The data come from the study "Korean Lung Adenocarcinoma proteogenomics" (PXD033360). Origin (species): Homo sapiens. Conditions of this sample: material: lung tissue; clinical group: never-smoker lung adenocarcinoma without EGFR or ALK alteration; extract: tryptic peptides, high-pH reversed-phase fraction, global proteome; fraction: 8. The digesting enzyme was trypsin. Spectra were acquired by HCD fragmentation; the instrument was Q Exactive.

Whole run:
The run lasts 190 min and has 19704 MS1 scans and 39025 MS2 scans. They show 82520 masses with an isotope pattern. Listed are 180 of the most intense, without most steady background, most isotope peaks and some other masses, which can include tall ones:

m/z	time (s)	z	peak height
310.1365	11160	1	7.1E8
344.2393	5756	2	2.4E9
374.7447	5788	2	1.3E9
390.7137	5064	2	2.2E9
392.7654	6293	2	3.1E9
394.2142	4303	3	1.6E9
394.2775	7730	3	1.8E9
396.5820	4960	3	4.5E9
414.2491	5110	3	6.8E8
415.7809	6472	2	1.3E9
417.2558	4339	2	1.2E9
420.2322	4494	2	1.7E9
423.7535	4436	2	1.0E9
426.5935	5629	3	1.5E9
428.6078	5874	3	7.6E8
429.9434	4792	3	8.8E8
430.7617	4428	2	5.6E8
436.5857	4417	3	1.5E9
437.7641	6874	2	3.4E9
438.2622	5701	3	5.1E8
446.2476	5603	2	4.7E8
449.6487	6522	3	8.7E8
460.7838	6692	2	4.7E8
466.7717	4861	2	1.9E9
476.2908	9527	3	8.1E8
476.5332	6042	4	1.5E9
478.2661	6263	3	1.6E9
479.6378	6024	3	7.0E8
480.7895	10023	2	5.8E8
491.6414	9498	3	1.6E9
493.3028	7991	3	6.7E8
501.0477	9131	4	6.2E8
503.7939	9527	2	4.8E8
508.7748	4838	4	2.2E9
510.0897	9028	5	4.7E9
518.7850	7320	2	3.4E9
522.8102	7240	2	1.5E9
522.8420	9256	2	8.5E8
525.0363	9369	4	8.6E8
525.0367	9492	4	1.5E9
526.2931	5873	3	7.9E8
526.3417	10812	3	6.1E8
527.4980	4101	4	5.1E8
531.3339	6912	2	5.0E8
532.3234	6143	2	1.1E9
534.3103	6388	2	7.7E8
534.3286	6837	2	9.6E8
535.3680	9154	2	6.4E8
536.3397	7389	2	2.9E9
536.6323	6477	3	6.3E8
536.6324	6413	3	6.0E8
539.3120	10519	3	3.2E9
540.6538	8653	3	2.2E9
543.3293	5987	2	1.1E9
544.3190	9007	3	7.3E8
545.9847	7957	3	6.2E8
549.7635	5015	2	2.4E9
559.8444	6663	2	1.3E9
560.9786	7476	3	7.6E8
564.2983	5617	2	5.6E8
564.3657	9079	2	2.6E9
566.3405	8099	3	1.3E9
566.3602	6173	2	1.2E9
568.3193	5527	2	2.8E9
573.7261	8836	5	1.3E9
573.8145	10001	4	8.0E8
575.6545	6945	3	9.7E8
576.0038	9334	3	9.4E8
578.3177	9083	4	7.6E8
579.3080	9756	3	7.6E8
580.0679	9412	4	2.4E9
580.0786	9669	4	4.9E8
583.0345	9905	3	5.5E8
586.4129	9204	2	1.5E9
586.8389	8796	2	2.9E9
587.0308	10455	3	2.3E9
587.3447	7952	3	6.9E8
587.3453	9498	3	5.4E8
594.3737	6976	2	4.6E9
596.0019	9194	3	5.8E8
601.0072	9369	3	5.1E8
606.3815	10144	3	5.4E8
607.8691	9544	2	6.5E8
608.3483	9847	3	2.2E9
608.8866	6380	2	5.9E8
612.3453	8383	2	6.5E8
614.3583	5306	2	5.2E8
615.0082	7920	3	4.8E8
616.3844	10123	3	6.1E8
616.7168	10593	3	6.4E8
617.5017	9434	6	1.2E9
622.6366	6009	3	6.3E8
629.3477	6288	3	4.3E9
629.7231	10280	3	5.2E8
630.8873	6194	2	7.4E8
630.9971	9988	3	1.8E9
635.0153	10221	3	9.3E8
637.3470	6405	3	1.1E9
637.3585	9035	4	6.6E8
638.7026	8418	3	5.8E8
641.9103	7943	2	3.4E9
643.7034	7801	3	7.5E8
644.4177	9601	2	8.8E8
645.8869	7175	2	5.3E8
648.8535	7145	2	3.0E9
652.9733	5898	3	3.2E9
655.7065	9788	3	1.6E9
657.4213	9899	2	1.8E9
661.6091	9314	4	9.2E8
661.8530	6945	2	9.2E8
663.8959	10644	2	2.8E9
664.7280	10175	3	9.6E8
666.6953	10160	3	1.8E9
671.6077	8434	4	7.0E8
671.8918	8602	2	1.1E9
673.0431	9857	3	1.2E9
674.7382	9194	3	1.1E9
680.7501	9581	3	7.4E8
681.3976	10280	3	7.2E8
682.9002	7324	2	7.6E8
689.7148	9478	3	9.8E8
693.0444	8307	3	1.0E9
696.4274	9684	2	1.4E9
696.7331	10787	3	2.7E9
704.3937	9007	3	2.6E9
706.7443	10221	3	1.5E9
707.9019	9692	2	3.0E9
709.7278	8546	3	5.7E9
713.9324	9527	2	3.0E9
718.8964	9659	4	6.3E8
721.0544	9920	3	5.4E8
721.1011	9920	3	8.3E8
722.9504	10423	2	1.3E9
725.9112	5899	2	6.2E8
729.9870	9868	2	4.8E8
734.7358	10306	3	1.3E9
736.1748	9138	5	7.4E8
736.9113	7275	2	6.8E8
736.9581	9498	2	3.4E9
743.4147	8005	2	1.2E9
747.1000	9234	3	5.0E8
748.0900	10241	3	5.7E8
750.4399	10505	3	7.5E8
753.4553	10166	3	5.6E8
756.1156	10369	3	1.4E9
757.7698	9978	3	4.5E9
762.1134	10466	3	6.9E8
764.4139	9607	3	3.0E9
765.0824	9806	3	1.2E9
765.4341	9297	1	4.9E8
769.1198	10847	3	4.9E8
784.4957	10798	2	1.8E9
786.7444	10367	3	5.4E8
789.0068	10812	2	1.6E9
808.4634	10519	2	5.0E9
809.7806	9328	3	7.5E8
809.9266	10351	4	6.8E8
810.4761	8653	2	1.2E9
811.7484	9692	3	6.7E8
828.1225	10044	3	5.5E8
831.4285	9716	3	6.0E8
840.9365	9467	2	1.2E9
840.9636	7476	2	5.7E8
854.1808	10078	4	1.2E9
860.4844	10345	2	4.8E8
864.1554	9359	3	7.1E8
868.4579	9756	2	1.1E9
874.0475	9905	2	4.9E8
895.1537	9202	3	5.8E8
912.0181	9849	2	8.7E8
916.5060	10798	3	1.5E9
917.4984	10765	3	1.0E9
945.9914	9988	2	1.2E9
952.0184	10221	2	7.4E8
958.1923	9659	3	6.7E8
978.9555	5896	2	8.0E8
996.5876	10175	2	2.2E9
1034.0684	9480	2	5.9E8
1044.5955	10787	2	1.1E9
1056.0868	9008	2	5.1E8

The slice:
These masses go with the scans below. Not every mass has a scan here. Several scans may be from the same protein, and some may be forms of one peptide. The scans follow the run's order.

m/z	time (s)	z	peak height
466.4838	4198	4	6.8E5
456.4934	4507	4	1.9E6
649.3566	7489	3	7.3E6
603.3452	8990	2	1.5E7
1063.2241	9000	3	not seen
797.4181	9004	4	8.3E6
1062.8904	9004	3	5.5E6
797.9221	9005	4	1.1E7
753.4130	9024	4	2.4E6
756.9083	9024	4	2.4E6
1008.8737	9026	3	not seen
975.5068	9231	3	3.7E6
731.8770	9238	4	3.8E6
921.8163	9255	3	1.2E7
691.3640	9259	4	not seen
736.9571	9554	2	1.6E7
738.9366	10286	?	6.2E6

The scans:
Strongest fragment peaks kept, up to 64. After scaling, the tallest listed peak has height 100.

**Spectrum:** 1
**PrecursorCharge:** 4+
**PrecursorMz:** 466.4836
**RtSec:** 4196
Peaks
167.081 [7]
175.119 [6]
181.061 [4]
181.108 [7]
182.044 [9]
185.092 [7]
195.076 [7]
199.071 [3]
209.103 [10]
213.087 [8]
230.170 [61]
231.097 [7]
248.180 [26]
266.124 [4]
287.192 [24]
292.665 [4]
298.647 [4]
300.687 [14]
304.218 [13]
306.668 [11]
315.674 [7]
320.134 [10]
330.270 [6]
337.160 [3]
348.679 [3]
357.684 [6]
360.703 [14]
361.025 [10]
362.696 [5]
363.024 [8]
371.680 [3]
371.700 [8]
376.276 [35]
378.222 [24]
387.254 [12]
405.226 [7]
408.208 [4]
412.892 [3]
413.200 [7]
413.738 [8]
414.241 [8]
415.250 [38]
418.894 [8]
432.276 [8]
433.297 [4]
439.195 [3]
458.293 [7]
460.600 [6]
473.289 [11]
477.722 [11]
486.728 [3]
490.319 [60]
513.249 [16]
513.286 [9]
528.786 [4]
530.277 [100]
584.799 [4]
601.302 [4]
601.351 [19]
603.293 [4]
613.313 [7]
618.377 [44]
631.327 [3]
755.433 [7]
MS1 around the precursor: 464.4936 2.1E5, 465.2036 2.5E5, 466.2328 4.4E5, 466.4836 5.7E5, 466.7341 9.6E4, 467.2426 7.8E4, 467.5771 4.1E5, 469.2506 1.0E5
Fragment annotation:
376.28  y1 +K[+229.1629]
490.32  y2 +N
618.38  y3 +Q
755.43  y4 +H
378.22  y4 2+
413.74  y5 2+ +A
528.79  y7 2+ +TE
287.19  b1 +[+229.1629]-G
415.25  b2 +Q
530.28  b3 +D
473.29  y2-NH3
601.35  y3-NH3
405.23  y5-NH3 2+
584.80  y8-NH3 2+
513.25  b3-NH3
613.31  b4-CH4SO
387.25  a2
181.11  internal-AH-CO
209.10  internal-AH
213.09  internal-ET-H2O
231.10  internal-ET
266.12  internal-HQ
337.16  internal-AHQ
439.20  internal-TEAH
230.17  tag ion
414.24  y5 2+ isotope
Candidate: [+229.1629]-GQDM[+15.9949]ETEAHQNK[+229.1629] as its M+1 isotope, 99%
Source protein: Transmembrane emp24 domain-containing protein 2 (TMED2, Q15363)

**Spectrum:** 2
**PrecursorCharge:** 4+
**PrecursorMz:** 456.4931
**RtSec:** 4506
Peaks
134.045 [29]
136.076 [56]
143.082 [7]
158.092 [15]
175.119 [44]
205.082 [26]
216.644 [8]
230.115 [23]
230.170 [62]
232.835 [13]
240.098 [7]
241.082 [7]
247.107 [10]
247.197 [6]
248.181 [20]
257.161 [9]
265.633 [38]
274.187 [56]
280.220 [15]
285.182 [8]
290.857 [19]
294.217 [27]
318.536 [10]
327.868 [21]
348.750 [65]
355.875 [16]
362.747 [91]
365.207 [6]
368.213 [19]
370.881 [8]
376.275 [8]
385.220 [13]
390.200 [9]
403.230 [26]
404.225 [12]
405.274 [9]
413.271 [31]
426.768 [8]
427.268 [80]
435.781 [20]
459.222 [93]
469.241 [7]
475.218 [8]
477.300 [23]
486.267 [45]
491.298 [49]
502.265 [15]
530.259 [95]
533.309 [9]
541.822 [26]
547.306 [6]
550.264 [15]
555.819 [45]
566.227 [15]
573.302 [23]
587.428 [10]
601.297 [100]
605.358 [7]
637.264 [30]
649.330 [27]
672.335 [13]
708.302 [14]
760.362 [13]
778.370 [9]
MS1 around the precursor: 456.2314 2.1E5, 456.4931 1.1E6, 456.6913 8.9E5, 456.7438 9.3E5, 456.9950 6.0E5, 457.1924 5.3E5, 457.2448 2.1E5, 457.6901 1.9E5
Fragment annotation:
175.12  y1 +R
274.19  y2 +V
403.23  y3 +E
550.26  y4 +M[+15.9949]
587.43  b1 +[+229.1629]-K[+229.1629]
294.22  b1 2+
362.75  b2 2+ +H
427.27  b3 2+ +E
285.18  b3 3+
491.30  b4 2+ +Q
327.87  b4 3+
555.82  b5 2+ +E
370.88  b5 3+
158.09  y1-NH3
257.16  y2-NH3
385.22  y3-H2O
486.27  y4-CH4SO
649.33  y5-CH4SO
778.37  y6-CH4SO
547.31  b5-NH3 2+
136.08  Y immonium
230.17  tag ion
Candidate: [+229.1629]-K[+229.1629]HEQEYM[+15.9949]EVR, 99%
Source protein: Transmembrane emp24 domain-containing protein 2 (TMED2, Q15363)

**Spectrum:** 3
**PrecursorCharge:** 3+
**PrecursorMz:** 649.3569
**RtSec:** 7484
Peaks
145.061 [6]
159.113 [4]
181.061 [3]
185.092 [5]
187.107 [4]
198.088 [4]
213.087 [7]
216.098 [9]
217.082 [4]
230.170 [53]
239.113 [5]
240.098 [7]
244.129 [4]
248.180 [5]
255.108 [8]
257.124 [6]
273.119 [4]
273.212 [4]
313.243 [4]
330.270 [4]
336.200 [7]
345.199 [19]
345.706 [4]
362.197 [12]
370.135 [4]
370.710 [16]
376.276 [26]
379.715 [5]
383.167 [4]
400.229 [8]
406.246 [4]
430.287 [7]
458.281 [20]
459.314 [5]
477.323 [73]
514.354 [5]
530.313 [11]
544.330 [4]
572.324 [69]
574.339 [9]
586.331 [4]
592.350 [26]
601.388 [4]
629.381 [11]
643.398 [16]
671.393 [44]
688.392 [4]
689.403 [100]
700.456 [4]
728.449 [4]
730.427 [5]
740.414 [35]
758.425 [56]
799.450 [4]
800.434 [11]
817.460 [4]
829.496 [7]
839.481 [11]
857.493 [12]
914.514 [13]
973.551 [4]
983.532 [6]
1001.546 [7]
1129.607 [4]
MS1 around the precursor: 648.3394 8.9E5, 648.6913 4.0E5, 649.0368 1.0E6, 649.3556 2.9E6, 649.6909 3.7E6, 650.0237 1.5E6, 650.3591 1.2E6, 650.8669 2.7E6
Fragment annotation:
376.28  y1 +K[+229.1629]
477.32  y2 +T
592.35  y3 +D
689.40  y4 +P
817.46  y5 +Q
345.20  b1 +[+229.1629]-D
458.28  b2 +I
572.32  b3 +N
671.39  b4 +V
758.43  b5 +S
857.49  b6 +V
914.51  b7 +G
1001.55  b8 +S
1129.61  b9 +Q
459.31  y2-H2O
574.34  y3-H2O
336.20  y4-H2O 2+
799.45  y5-H2O
800.43  y5-NH3
400.23  y5-H2O 2+
740.41  b5-H2O
839.48  b6-H2O
983.53  b8-H2O
430.29  a2
544.33  a3
643.40  a4
730.43  a5
829.50  a6
973.55  a8
145.06  internal-GS
159.11  internal-VS-CO
185.09  internal-PD-CO
187.11  internal-VS
198.09  internal-SQ-H2O
213.09  internal-PD
216.10  internal-SQ
217.08  internal-DT
244.13  internal-SVG
255.11  internal-GSQ-H2O
257.12  internal-QQ
273.12  internal-GSQ
230.17  tag ion
Candidate: [+229.1629]-DINVSVGSQQPDTK[+229.1629], 99%
Source protein: Lipopolysaccharide-responsive and beige-like anchor protein (LRBA, P50851)

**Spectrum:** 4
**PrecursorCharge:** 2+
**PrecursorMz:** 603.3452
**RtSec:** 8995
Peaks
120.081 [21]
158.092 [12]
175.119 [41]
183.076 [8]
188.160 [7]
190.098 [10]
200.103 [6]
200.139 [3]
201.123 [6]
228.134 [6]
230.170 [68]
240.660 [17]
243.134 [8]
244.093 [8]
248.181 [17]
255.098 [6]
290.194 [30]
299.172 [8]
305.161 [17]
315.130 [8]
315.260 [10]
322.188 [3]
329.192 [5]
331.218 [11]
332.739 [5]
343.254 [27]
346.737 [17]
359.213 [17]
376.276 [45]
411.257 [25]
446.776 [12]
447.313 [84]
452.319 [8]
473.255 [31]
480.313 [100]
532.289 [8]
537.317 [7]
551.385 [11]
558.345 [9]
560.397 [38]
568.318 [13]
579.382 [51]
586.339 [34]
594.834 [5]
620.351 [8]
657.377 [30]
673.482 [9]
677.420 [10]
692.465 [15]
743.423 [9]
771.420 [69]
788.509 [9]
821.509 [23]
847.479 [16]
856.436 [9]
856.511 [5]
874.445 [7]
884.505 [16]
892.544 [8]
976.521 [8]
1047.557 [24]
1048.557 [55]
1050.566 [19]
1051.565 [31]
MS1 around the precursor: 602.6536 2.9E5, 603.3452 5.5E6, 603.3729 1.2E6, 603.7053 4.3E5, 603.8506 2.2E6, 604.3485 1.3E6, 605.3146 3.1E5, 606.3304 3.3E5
Fragment annotation:
175.12  y1 +R
322.19  y2 +F
620.35  y5 +ANI
847.48  y7 +NL
359.21  b1 +[+229.1629]-E
473.26  b2 +N
586.34  b3 +L
657.38  b4 +A
771.42  b5 +N
884.51  b6 +I
158.09  y1-NH3
305.16  y2-NH3
532.29  y4-NH3
331.22  a1
558.35  a3
743.42  a5
856.51  a6
594.83  prec-NH3 2+
299.17  internal-NLA
120.08  F immonium
230.17  tag ion
Candidate: [+229.1629]-ENLANIFR, 99%
Source protein: Lipopolysaccharide-responsive and beige-like anchor protein (LRBA, P50851)
Further peaks fit a co-eluting peptide: [+229.1629]-IHVLEAQDLIAK[+229.1629], 3+, precursor 603.37. Ions: y1 376.28, y2 447.31, b2 480.31, y3 560.40, b3 579.38, y4 673.48, b4 692.47, y5 788.51, b5 821.51, b6 892.54

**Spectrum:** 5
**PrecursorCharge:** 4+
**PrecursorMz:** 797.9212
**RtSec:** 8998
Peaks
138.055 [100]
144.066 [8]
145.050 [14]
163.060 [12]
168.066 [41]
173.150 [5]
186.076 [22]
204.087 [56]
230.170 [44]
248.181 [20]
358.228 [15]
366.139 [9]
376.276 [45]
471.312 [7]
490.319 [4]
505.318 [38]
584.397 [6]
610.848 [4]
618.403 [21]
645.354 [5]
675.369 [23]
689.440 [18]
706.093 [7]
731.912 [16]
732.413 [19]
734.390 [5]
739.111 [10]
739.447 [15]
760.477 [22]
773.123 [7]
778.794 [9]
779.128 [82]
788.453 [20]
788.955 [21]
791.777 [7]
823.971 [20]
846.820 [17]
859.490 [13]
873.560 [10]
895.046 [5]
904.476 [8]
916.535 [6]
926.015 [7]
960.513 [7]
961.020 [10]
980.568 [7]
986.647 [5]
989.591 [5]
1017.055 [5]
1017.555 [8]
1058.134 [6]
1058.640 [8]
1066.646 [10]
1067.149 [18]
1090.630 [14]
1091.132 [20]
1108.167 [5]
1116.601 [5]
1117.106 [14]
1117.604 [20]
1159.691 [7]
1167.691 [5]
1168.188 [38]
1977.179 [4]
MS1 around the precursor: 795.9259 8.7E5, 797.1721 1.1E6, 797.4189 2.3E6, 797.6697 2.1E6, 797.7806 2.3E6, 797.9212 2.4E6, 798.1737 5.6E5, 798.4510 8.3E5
Fragment annotation:
376.28  y1 +K[+229.1629]
505.32  y2 +E
618.40  y3 +L
689.44  y4 +A
760.48  y5 +A
873.56  y6 +L
986.65  y7 +I
895.05  y12 2+
138.06  oxonium HexNAc fragment
144.07  oxonium HexNAc fragment
168.07  oxonium HexNAc-2H2O
186.08  oxonium HexNAc-H2O
204.09  oxonium HexNAc
366.14  oxonium HexHexNAc
779.13  Y1 3+
846.82  Y2 3+
1066.65  Y0 2+
1168.19  Y1 2+
230.17  tag ion
1067.15  Y0 2+ isotope
Candidate: [+229.1629]-N[+1054.3700]STK[+229.1629]QEILAALEK[+229.1629] as its M+2 isotope, 90%
Source protein: Prosaposin (PSAP, P07602)

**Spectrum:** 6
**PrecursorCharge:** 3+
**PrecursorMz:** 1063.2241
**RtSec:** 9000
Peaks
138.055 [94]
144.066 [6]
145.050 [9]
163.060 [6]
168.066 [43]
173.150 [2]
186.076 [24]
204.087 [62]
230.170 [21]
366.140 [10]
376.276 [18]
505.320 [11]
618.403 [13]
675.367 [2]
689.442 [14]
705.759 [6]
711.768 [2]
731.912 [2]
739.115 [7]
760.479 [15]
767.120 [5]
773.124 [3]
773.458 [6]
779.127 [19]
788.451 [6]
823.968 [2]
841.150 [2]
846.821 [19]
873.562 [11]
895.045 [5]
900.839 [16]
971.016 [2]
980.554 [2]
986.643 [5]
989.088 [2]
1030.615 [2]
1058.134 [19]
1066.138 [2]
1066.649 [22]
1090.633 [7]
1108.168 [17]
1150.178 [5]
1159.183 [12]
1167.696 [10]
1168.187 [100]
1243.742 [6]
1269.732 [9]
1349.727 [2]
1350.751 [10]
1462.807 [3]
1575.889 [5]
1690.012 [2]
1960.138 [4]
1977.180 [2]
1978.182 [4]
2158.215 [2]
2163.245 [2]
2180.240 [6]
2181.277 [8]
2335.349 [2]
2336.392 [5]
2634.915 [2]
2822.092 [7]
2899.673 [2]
Fragment annotation:
376.28  y1 +K[+229.1629]
505.32  y2 +E
618.40  y3 +L
689.44  y4 +A
760.48  y5 +A
873.56  y6 +L
986.64  y7 +I
1243.74  y9 +QE
895.05  y12 2+ +STK[+229.1629]
138.06  oxonium HexNAc fragment
144.07  oxonium HexNAc fragment
168.07  oxonium HexNAc-2H2O
186.08  oxonium HexNAc-H2O
204.09  oxonium HexNAc
366.14  oxonium HexHexNAc
779.13  Y1 3+
846.82  Y2 3+
900.84  Y3 3+
1066.65  Y0 2+
1168.19  Y1 2+
1269.73  Y2 2+
1350.75  Y3 2+
230.17  tag ion
Candidate: [+229.1629]-N[+1054.3700]STK[+229.1629]QEILAALEK[+229.1629] as its M+1 isotope, 90%
Source protein: Prosaposin (PSAP, P07602)

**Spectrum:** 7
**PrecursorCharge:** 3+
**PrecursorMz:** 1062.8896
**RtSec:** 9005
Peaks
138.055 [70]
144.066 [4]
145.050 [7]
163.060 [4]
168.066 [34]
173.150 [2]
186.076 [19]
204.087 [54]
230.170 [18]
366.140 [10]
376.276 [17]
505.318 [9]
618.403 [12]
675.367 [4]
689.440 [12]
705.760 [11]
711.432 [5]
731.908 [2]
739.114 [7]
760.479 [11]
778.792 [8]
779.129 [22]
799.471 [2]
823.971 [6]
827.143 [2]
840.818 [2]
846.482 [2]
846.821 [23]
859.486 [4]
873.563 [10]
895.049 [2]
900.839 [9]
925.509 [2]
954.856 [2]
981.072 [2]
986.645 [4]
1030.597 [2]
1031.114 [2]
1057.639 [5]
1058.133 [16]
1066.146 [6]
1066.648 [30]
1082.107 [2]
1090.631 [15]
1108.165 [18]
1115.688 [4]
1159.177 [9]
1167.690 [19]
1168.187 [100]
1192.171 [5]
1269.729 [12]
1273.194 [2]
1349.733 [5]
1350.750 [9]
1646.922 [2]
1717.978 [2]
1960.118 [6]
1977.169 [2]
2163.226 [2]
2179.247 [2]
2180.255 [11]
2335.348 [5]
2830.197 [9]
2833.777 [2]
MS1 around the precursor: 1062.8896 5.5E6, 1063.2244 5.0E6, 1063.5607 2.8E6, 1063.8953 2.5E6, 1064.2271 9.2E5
Fragment annotation:
376.28  y1 +K[+229.1629]
505.32  y2 +E
618.40  y3 +L
689.44  y4 +A
760.48  y5 +A
873.56  y6 +L
986.65  y7 +I
1115.69  y8 +E
895.05  y12 2+
138.06  oxonium HexNAc fragment
144.07  oxonium HexNAc fragment
168.07  oxonium HexNAc-2H2O
186.08  oxonium HexNAc-H2O
204.09  oxonium HexNAc
366.14  oxonium HexHexNAc
711.43  Y0 3+
779.13  Y1 3+
846.82  Y2 3+
900.84  Y3 3+
954.86  Y4 3+
1066.65  Y0 2+
1168.19  Y1 2+
1269.73  Y2 2+
1350.75  Y3 2+
230.17  tag ion
Candidate: [+229.1629]-N[+1054.3700]STK[+229.1629]QEILAALEK[+229.1629], 90%
Source protein: Prosaposin (PSAP, P07602)

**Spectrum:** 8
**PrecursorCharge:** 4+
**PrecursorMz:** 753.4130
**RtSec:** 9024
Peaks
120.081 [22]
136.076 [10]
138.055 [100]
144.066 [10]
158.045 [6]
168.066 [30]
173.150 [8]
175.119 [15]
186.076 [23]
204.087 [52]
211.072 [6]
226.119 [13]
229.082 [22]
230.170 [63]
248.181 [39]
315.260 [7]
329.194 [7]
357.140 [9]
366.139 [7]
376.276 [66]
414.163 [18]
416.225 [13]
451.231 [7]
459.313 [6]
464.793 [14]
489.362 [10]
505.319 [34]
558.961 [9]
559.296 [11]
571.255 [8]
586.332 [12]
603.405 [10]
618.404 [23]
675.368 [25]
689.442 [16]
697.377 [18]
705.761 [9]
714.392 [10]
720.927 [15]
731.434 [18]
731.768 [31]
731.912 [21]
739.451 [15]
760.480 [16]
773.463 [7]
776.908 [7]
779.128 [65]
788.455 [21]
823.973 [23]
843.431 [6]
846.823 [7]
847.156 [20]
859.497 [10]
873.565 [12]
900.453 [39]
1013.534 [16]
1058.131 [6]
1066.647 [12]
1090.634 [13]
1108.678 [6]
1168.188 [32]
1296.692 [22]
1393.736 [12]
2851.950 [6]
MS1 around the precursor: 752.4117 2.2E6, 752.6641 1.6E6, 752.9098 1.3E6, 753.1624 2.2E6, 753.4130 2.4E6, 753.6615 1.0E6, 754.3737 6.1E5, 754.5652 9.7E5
Fragment annotation:
376.28  y1 +K[+229.1629]
505.32  y2 +E
618.40  y3 +L
689.44  y4 +A
760.48  y5 +A
873.57  y6 +L
138.06  oxonium HexNAc fragment
144.07  oxonium HexNAc fragment
168.07  oxonium HexNAc-2H2O
186.08  oxonium HexNAc-H2O
204.09  oxonium HexNAc
366.14  oxonium HexHexNAc
779.13  Y1 3+
846.82  Y2 3+
1066.65  Y0 2+
1168.19  Y1 2+
459.31  internal-TK[+229.1629]
230.17  tag ion
847.16  Y2 3+ isotope
Candidate: [+229.1629]-NSTK[+229.1629]QEILAALEK[+229.1629] plus an N-glycan near 876 Da; its composition is open, taking the precursor as the M+2 isotope peak, 90%
Source protein: Prosaposin (PSAP, P07602)

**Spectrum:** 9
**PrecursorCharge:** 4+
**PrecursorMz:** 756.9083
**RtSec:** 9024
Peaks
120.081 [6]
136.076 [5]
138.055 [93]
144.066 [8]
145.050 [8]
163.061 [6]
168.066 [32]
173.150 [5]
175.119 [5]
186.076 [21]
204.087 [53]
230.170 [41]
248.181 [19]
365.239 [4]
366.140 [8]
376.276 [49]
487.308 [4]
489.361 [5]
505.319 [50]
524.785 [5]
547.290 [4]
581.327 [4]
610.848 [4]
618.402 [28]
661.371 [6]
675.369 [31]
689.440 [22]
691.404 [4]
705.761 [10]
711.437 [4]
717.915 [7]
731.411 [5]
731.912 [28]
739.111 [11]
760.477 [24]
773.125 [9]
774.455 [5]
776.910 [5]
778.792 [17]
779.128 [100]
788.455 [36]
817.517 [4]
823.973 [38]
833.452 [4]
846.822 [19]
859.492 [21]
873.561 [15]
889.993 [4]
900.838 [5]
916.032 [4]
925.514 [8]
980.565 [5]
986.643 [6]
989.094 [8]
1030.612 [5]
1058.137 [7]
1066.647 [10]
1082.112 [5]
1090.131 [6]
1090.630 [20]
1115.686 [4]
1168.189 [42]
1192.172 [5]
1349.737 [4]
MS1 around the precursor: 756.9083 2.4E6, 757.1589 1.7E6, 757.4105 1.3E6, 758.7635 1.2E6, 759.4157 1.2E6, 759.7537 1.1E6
Fragment annotation:
376.28  y1 +K[+229.1629]
505.32  y2 +E
618.40  y3 +L
689.44  y4 +A
760.48  y5 +A
873.56  y6 +L
986.64  y7 +I
1115.69  y8 +E
487.31  y2-H2O
138.06  oxonium HexNAc fragment
144.07  oxonium HexNAc fragment
168.07  oxonium HexNAc-2H2O
186.08  oxonium HexNAc-H2O
204.09  oxonium HexNAc
366.14  oxonium HexHexNAc
711.44  Y0 3+
779.13  Y1 3+
846.82  Y2 3+
900.84  Y3 3+
1066.65  Y0 2+
1168.19  Y1 2+
230.17  tag ion
Candidate: [+229.1629]-N[+892.3172]STK[+229.1629]QEILAALEK[+229.1629], 90%
Source protein: Prosaposin (PSAP, P07602)

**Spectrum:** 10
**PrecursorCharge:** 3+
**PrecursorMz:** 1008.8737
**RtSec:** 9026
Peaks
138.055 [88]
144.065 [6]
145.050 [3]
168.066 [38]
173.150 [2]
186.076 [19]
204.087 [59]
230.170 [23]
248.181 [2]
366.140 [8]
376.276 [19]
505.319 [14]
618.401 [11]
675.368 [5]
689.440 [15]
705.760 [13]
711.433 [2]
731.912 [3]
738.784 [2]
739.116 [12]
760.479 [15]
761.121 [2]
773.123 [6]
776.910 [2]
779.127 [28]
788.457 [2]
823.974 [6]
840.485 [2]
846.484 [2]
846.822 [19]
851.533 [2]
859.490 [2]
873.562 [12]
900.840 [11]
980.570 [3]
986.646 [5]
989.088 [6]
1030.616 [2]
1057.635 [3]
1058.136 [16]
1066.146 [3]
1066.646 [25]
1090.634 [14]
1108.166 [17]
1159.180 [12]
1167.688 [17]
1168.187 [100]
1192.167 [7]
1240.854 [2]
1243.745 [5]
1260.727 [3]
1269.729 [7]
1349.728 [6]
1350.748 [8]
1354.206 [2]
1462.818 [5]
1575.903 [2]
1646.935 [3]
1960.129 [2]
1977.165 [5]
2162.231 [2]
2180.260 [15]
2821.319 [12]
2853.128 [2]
Fragment annotation:
376.28  y1 +K[+229.1629]
505.32  y2 +E
618.40  y3 +L
689.44  y4 +A
760.48  y5 +A
873.56  y6 +L
986.65  y7 +I
1243.75  y9 +QE
851.53  y11 2+ +TK[+229.1629]
138.06  oxonium HexNAc fragment
144.07  oxonium HexNAc fragment
168.07  oxonium HexNAc-2H2O
186.08  oxonium HexNAc-H2O
204.09  oxonium HexNAc
366.14  oxonium HexHexNAc
711.43  Y0 3+
779.13  Y1 3+
846.82  Y2 3+
900.84  Y3 3+
1066.65  Y0 2+
1168.19  Y1 2+
1269.73  Y2 2+
1350.75  Y3 2+
230.17  tag ion
Candidate: [+229.1629]-N[+892.3172]STK[+229.1629]QEILAALEK[+229.1629], 90%
Source protein: Prosaposin (PSAP, P07602)

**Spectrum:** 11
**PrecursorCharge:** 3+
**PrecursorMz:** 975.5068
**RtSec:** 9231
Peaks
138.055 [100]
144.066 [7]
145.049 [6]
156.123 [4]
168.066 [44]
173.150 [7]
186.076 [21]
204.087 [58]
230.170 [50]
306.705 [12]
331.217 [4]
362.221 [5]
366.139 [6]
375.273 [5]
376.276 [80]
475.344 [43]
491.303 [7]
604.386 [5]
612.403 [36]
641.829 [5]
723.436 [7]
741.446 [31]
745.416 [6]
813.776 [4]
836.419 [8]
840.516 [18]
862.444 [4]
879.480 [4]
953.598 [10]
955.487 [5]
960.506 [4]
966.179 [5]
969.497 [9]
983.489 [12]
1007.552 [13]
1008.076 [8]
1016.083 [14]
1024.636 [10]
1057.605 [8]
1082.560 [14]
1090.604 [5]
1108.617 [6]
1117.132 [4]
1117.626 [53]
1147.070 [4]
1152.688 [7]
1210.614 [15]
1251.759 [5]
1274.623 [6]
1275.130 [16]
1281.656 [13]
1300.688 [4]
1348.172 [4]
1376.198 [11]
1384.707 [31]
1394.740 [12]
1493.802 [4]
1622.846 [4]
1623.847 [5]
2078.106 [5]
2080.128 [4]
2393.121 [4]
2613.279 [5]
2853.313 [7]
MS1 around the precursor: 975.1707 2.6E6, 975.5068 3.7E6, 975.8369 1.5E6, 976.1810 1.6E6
Fragment annotation:
376.28  y1 +K[+229.1629]
475.34  y2 +V
612.40  y3 +H
306.71  y3 2+
741.45  y4 +E
840.52  y5 +V
953.60  y6 +L
1024.64  y7 +A
1152.69  y8 +Q
1251.76  y9 +V
331.22  b1 +[+229.1629]-T
879.48  b6
723.44  y4-H2O
362.22  y4-H2O 2+
862.44  b6-NH3
138.06  oxonium HexNAc fragment
144.07  oxonium HexNAc fragment
168.07  oxonium HexNAc-2H2O
186.08  oxonium HexNAc-H2O
204.09  oxonium HexNAc
366.14  oxonium HexHexNAc
745.42  Y1 3+
1016.08  Y0 2+
1117.63  Y1 2+
230.17  tag ion
Candidate: [+229.1629]-TNSTFVQALVEHVK[+229.1629] plus an N-glycan near 892 Da; its composition is open, taking the precursor as the M+1 isotope peak, 90%
Source protein: Prosaposin (PSAP, P07602)

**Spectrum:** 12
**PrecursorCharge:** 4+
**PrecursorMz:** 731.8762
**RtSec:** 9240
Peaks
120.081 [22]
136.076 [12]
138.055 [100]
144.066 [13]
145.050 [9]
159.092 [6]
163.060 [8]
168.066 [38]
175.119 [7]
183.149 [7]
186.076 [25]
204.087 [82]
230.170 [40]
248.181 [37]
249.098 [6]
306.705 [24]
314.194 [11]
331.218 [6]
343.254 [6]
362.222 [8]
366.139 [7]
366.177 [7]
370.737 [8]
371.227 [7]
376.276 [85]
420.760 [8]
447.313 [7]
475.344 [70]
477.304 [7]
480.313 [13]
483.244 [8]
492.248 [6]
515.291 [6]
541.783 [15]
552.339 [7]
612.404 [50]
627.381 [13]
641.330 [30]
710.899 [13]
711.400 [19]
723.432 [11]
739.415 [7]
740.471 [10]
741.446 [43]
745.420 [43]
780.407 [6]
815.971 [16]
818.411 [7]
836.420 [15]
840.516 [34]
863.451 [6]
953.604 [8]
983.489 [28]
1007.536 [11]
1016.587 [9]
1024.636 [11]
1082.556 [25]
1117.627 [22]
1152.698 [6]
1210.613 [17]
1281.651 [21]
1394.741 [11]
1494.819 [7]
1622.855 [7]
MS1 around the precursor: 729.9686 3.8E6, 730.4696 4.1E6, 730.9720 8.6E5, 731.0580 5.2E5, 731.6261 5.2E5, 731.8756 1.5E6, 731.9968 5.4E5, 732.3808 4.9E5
Fragment annotation: -
Candidate: not identified

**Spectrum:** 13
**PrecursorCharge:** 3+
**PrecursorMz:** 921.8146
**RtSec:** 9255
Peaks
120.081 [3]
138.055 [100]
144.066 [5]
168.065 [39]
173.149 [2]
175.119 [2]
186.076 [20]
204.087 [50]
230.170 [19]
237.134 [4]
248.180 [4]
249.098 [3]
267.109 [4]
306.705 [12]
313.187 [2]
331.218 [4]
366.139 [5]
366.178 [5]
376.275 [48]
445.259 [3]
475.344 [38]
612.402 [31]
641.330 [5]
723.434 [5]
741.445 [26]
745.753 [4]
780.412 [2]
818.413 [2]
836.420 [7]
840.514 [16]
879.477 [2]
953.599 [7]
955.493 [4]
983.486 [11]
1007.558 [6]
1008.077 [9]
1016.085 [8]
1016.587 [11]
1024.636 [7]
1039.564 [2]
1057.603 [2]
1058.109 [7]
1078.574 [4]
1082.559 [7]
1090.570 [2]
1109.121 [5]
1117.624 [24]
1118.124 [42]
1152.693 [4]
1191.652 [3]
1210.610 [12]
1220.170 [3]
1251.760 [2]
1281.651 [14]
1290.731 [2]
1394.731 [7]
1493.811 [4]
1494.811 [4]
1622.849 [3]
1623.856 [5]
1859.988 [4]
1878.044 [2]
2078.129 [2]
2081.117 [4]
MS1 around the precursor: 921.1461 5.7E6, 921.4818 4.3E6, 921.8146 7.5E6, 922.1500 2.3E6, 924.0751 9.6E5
Fragment annotation:
376.28  y1 +K[+229.1629]
475.34  y2 +V
612.40  y3 +H
306.71  y3 2+
741.45  y4 +E
840.51  y5 +V
953.60  y6 +L
1024.64  y7 +A
1152.69  y8 +Q
1251.76  y9 +V
331.22  b1 +[+229.1629]-T
445.26  b2 +N
780.41  b5 +STF
879.48  b6 +V
1078.57  b8 +QA
1191.65  b9 +L
1290.73  b10 +V
723.43  y4-H2O
138.06  oxonium HexNAc fragment
144.07  oxonium HexNAc fragment
168.07  oxonium HexNAc-2H2O
186.08  oxonium HexNAc-H2O
204.09  oxonium HexNAc
366.14  oxonium HexHexNAc
1016.09  Y0 2+
1117.62  Y1 2+
237.13  internal-HV
249.10  internal-EH-H2O
267.11  internal-EH
313.19  internal-QAL
366.18  internal-VEH
120.08  F immonium
230.17  tag ion
1016.59  Y0 2+ isotope
1118.12  Y1 2+ isotope
Candidate: [+229.1629]-TN[+730.2644]STFVQALVEHVK[+229.1629] as its M+2 isotope, 90%
Source protein: Prosaposin (PSAP, P07602)

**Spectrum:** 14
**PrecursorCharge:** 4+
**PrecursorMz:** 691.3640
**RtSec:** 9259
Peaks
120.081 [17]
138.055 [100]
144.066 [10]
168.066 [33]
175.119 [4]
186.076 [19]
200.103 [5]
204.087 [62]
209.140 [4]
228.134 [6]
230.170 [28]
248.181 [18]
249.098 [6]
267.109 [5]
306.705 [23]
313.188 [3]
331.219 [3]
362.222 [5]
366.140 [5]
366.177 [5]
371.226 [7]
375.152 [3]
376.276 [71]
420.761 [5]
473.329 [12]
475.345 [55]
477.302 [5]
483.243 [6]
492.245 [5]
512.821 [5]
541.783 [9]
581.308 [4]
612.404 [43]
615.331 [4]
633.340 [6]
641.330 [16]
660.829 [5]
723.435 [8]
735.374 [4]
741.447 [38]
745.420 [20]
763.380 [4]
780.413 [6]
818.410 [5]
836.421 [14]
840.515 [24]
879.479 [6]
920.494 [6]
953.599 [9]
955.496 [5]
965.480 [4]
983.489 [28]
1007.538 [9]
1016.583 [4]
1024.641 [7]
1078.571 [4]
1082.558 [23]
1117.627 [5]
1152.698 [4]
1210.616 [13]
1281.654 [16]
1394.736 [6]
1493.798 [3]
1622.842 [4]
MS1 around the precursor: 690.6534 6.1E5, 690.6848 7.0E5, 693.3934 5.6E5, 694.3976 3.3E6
Fragment annotation: -
Candidate: no confident match

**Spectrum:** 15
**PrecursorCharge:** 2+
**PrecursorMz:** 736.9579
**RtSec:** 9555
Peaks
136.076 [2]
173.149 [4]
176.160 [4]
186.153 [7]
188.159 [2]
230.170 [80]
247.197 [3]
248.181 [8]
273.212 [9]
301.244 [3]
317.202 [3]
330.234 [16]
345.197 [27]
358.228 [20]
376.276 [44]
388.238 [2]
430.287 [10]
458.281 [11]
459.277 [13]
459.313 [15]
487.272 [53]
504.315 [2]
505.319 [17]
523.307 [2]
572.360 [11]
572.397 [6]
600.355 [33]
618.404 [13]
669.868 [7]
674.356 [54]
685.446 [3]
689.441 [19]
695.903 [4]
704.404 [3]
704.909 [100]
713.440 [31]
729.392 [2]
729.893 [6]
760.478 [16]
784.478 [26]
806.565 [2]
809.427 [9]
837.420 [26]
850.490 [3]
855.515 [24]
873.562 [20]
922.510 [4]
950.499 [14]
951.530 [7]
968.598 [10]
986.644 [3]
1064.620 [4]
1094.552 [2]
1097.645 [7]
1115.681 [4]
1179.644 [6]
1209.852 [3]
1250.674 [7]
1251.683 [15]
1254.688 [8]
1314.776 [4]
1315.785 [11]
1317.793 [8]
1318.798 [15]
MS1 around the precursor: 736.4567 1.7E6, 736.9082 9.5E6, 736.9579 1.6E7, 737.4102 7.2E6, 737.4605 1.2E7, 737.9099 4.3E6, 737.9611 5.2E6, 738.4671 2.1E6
Fragment annotation:
376.28  y1 +K[+229.1629]
505.32  y2 +E
618.40  y3 +L
689.44  y4 +A
760.48  y5 +A
873.56  y6 +L
986.64  y7 +I
1115.68  y8 +E
358.23  b1 +[+229.1629]-Q
487.27  b2 +E
600.36  b3 +I
713.44  b4 +L
784.48  b5 +A
855.52  b6 +A
968.60  b7 +L
1097.65  b8 +E
330.23  a1
459.28  a2
572.36  a3
685.45  a4
230.17  tag ion
Candidate: [+229.1629]-QEILAALEK[+229.1629], 99%
Source protein: Prosaposin (PSAP, P07602)

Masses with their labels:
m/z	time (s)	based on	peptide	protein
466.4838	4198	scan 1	[+229.1629]-GQDM[+15.9949]ETEAHQNK[+229.1629] as its M+1 isotope	TMED2
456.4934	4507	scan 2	[+229.1629]-K[+229.1629]HEQEYM[+15.9949]EVR	TMED2
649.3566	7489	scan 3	[+229.1629]-DINVSVGSQQPDTK[+229.1629]	LRBA
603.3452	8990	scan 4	[+229.1629]-ENLANIFR	LRBA
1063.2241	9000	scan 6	[+229.1629]-N[+1054.3700]STK[+229.1629]QEILAALEK[+229.1629] as its M+1 isotope	PSAP
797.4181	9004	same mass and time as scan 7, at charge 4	[+229.1629]-N[+1054.3700]STK[+229.1629]QEILAALEK[+229.1629]	PSAP
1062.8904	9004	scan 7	[+229.1629]-N[+1054.3700]STK[+229.1629]QEILAALEK[+229.1629]	PSAP
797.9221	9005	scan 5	[+229.1629]-N[+1054.3700]STK[+229.1629]QEILAALEK[+229.1629] as its M+2 isotope	PSAP
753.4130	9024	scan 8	[+229.1629]-NSTK[+229.1629]QEILAALEK[+229.1629] carrying about 876 Da of N-glycan of unsettled composition, taking the precursor as the M+2 isotope peak	PSAP
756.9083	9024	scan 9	[+229.1629]-N[+892.3172]STK[+229.1629]QEILAALEK[+229.1629]	PSAP
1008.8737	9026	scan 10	[+229.1629]-N[+892.3172]STK[+229.1629]QEILAALEK[+229.1629]	PSAP
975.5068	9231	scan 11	[+229.1629]-TNSTFVQALVEHVK[+229.1629], glycosylated (about 892 Da of glycan, composition uncertain), taking the precursor as the M+1 isotope peak	PSAP
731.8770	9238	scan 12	not assigned	-
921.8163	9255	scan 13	[+229.1629]-TN[+730.2644]STFVQALVEHVK[+229.1629] as its M+2 isotope	PSAP
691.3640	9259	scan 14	not assigned	-
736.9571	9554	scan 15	[+229.1629]-QEILAALEK[+229.1629]	PSAP
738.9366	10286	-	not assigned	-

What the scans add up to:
- Scans 1 and 2: 2 peptides of Transmembrane emp24 domain-containing protein 2 (TMED2, Q15363). These scans cover residues 118-129 and 145-154 of its 201 residues.
- Scans 3 and 4: 2 peptides of Lipopolysaccharide-responsive and beige-like anchor protein (LRBA, P50851). These scans cover residues 930-937 and 964-977 of its 2863 residues.
- Scans 5, 6, 7, 8, 9, 10, 11, 13 and 15: 3 peptides of Prosaposin (PSAP, P07602). These scans cover residues 214-227 and 426-438 of its 524 residues.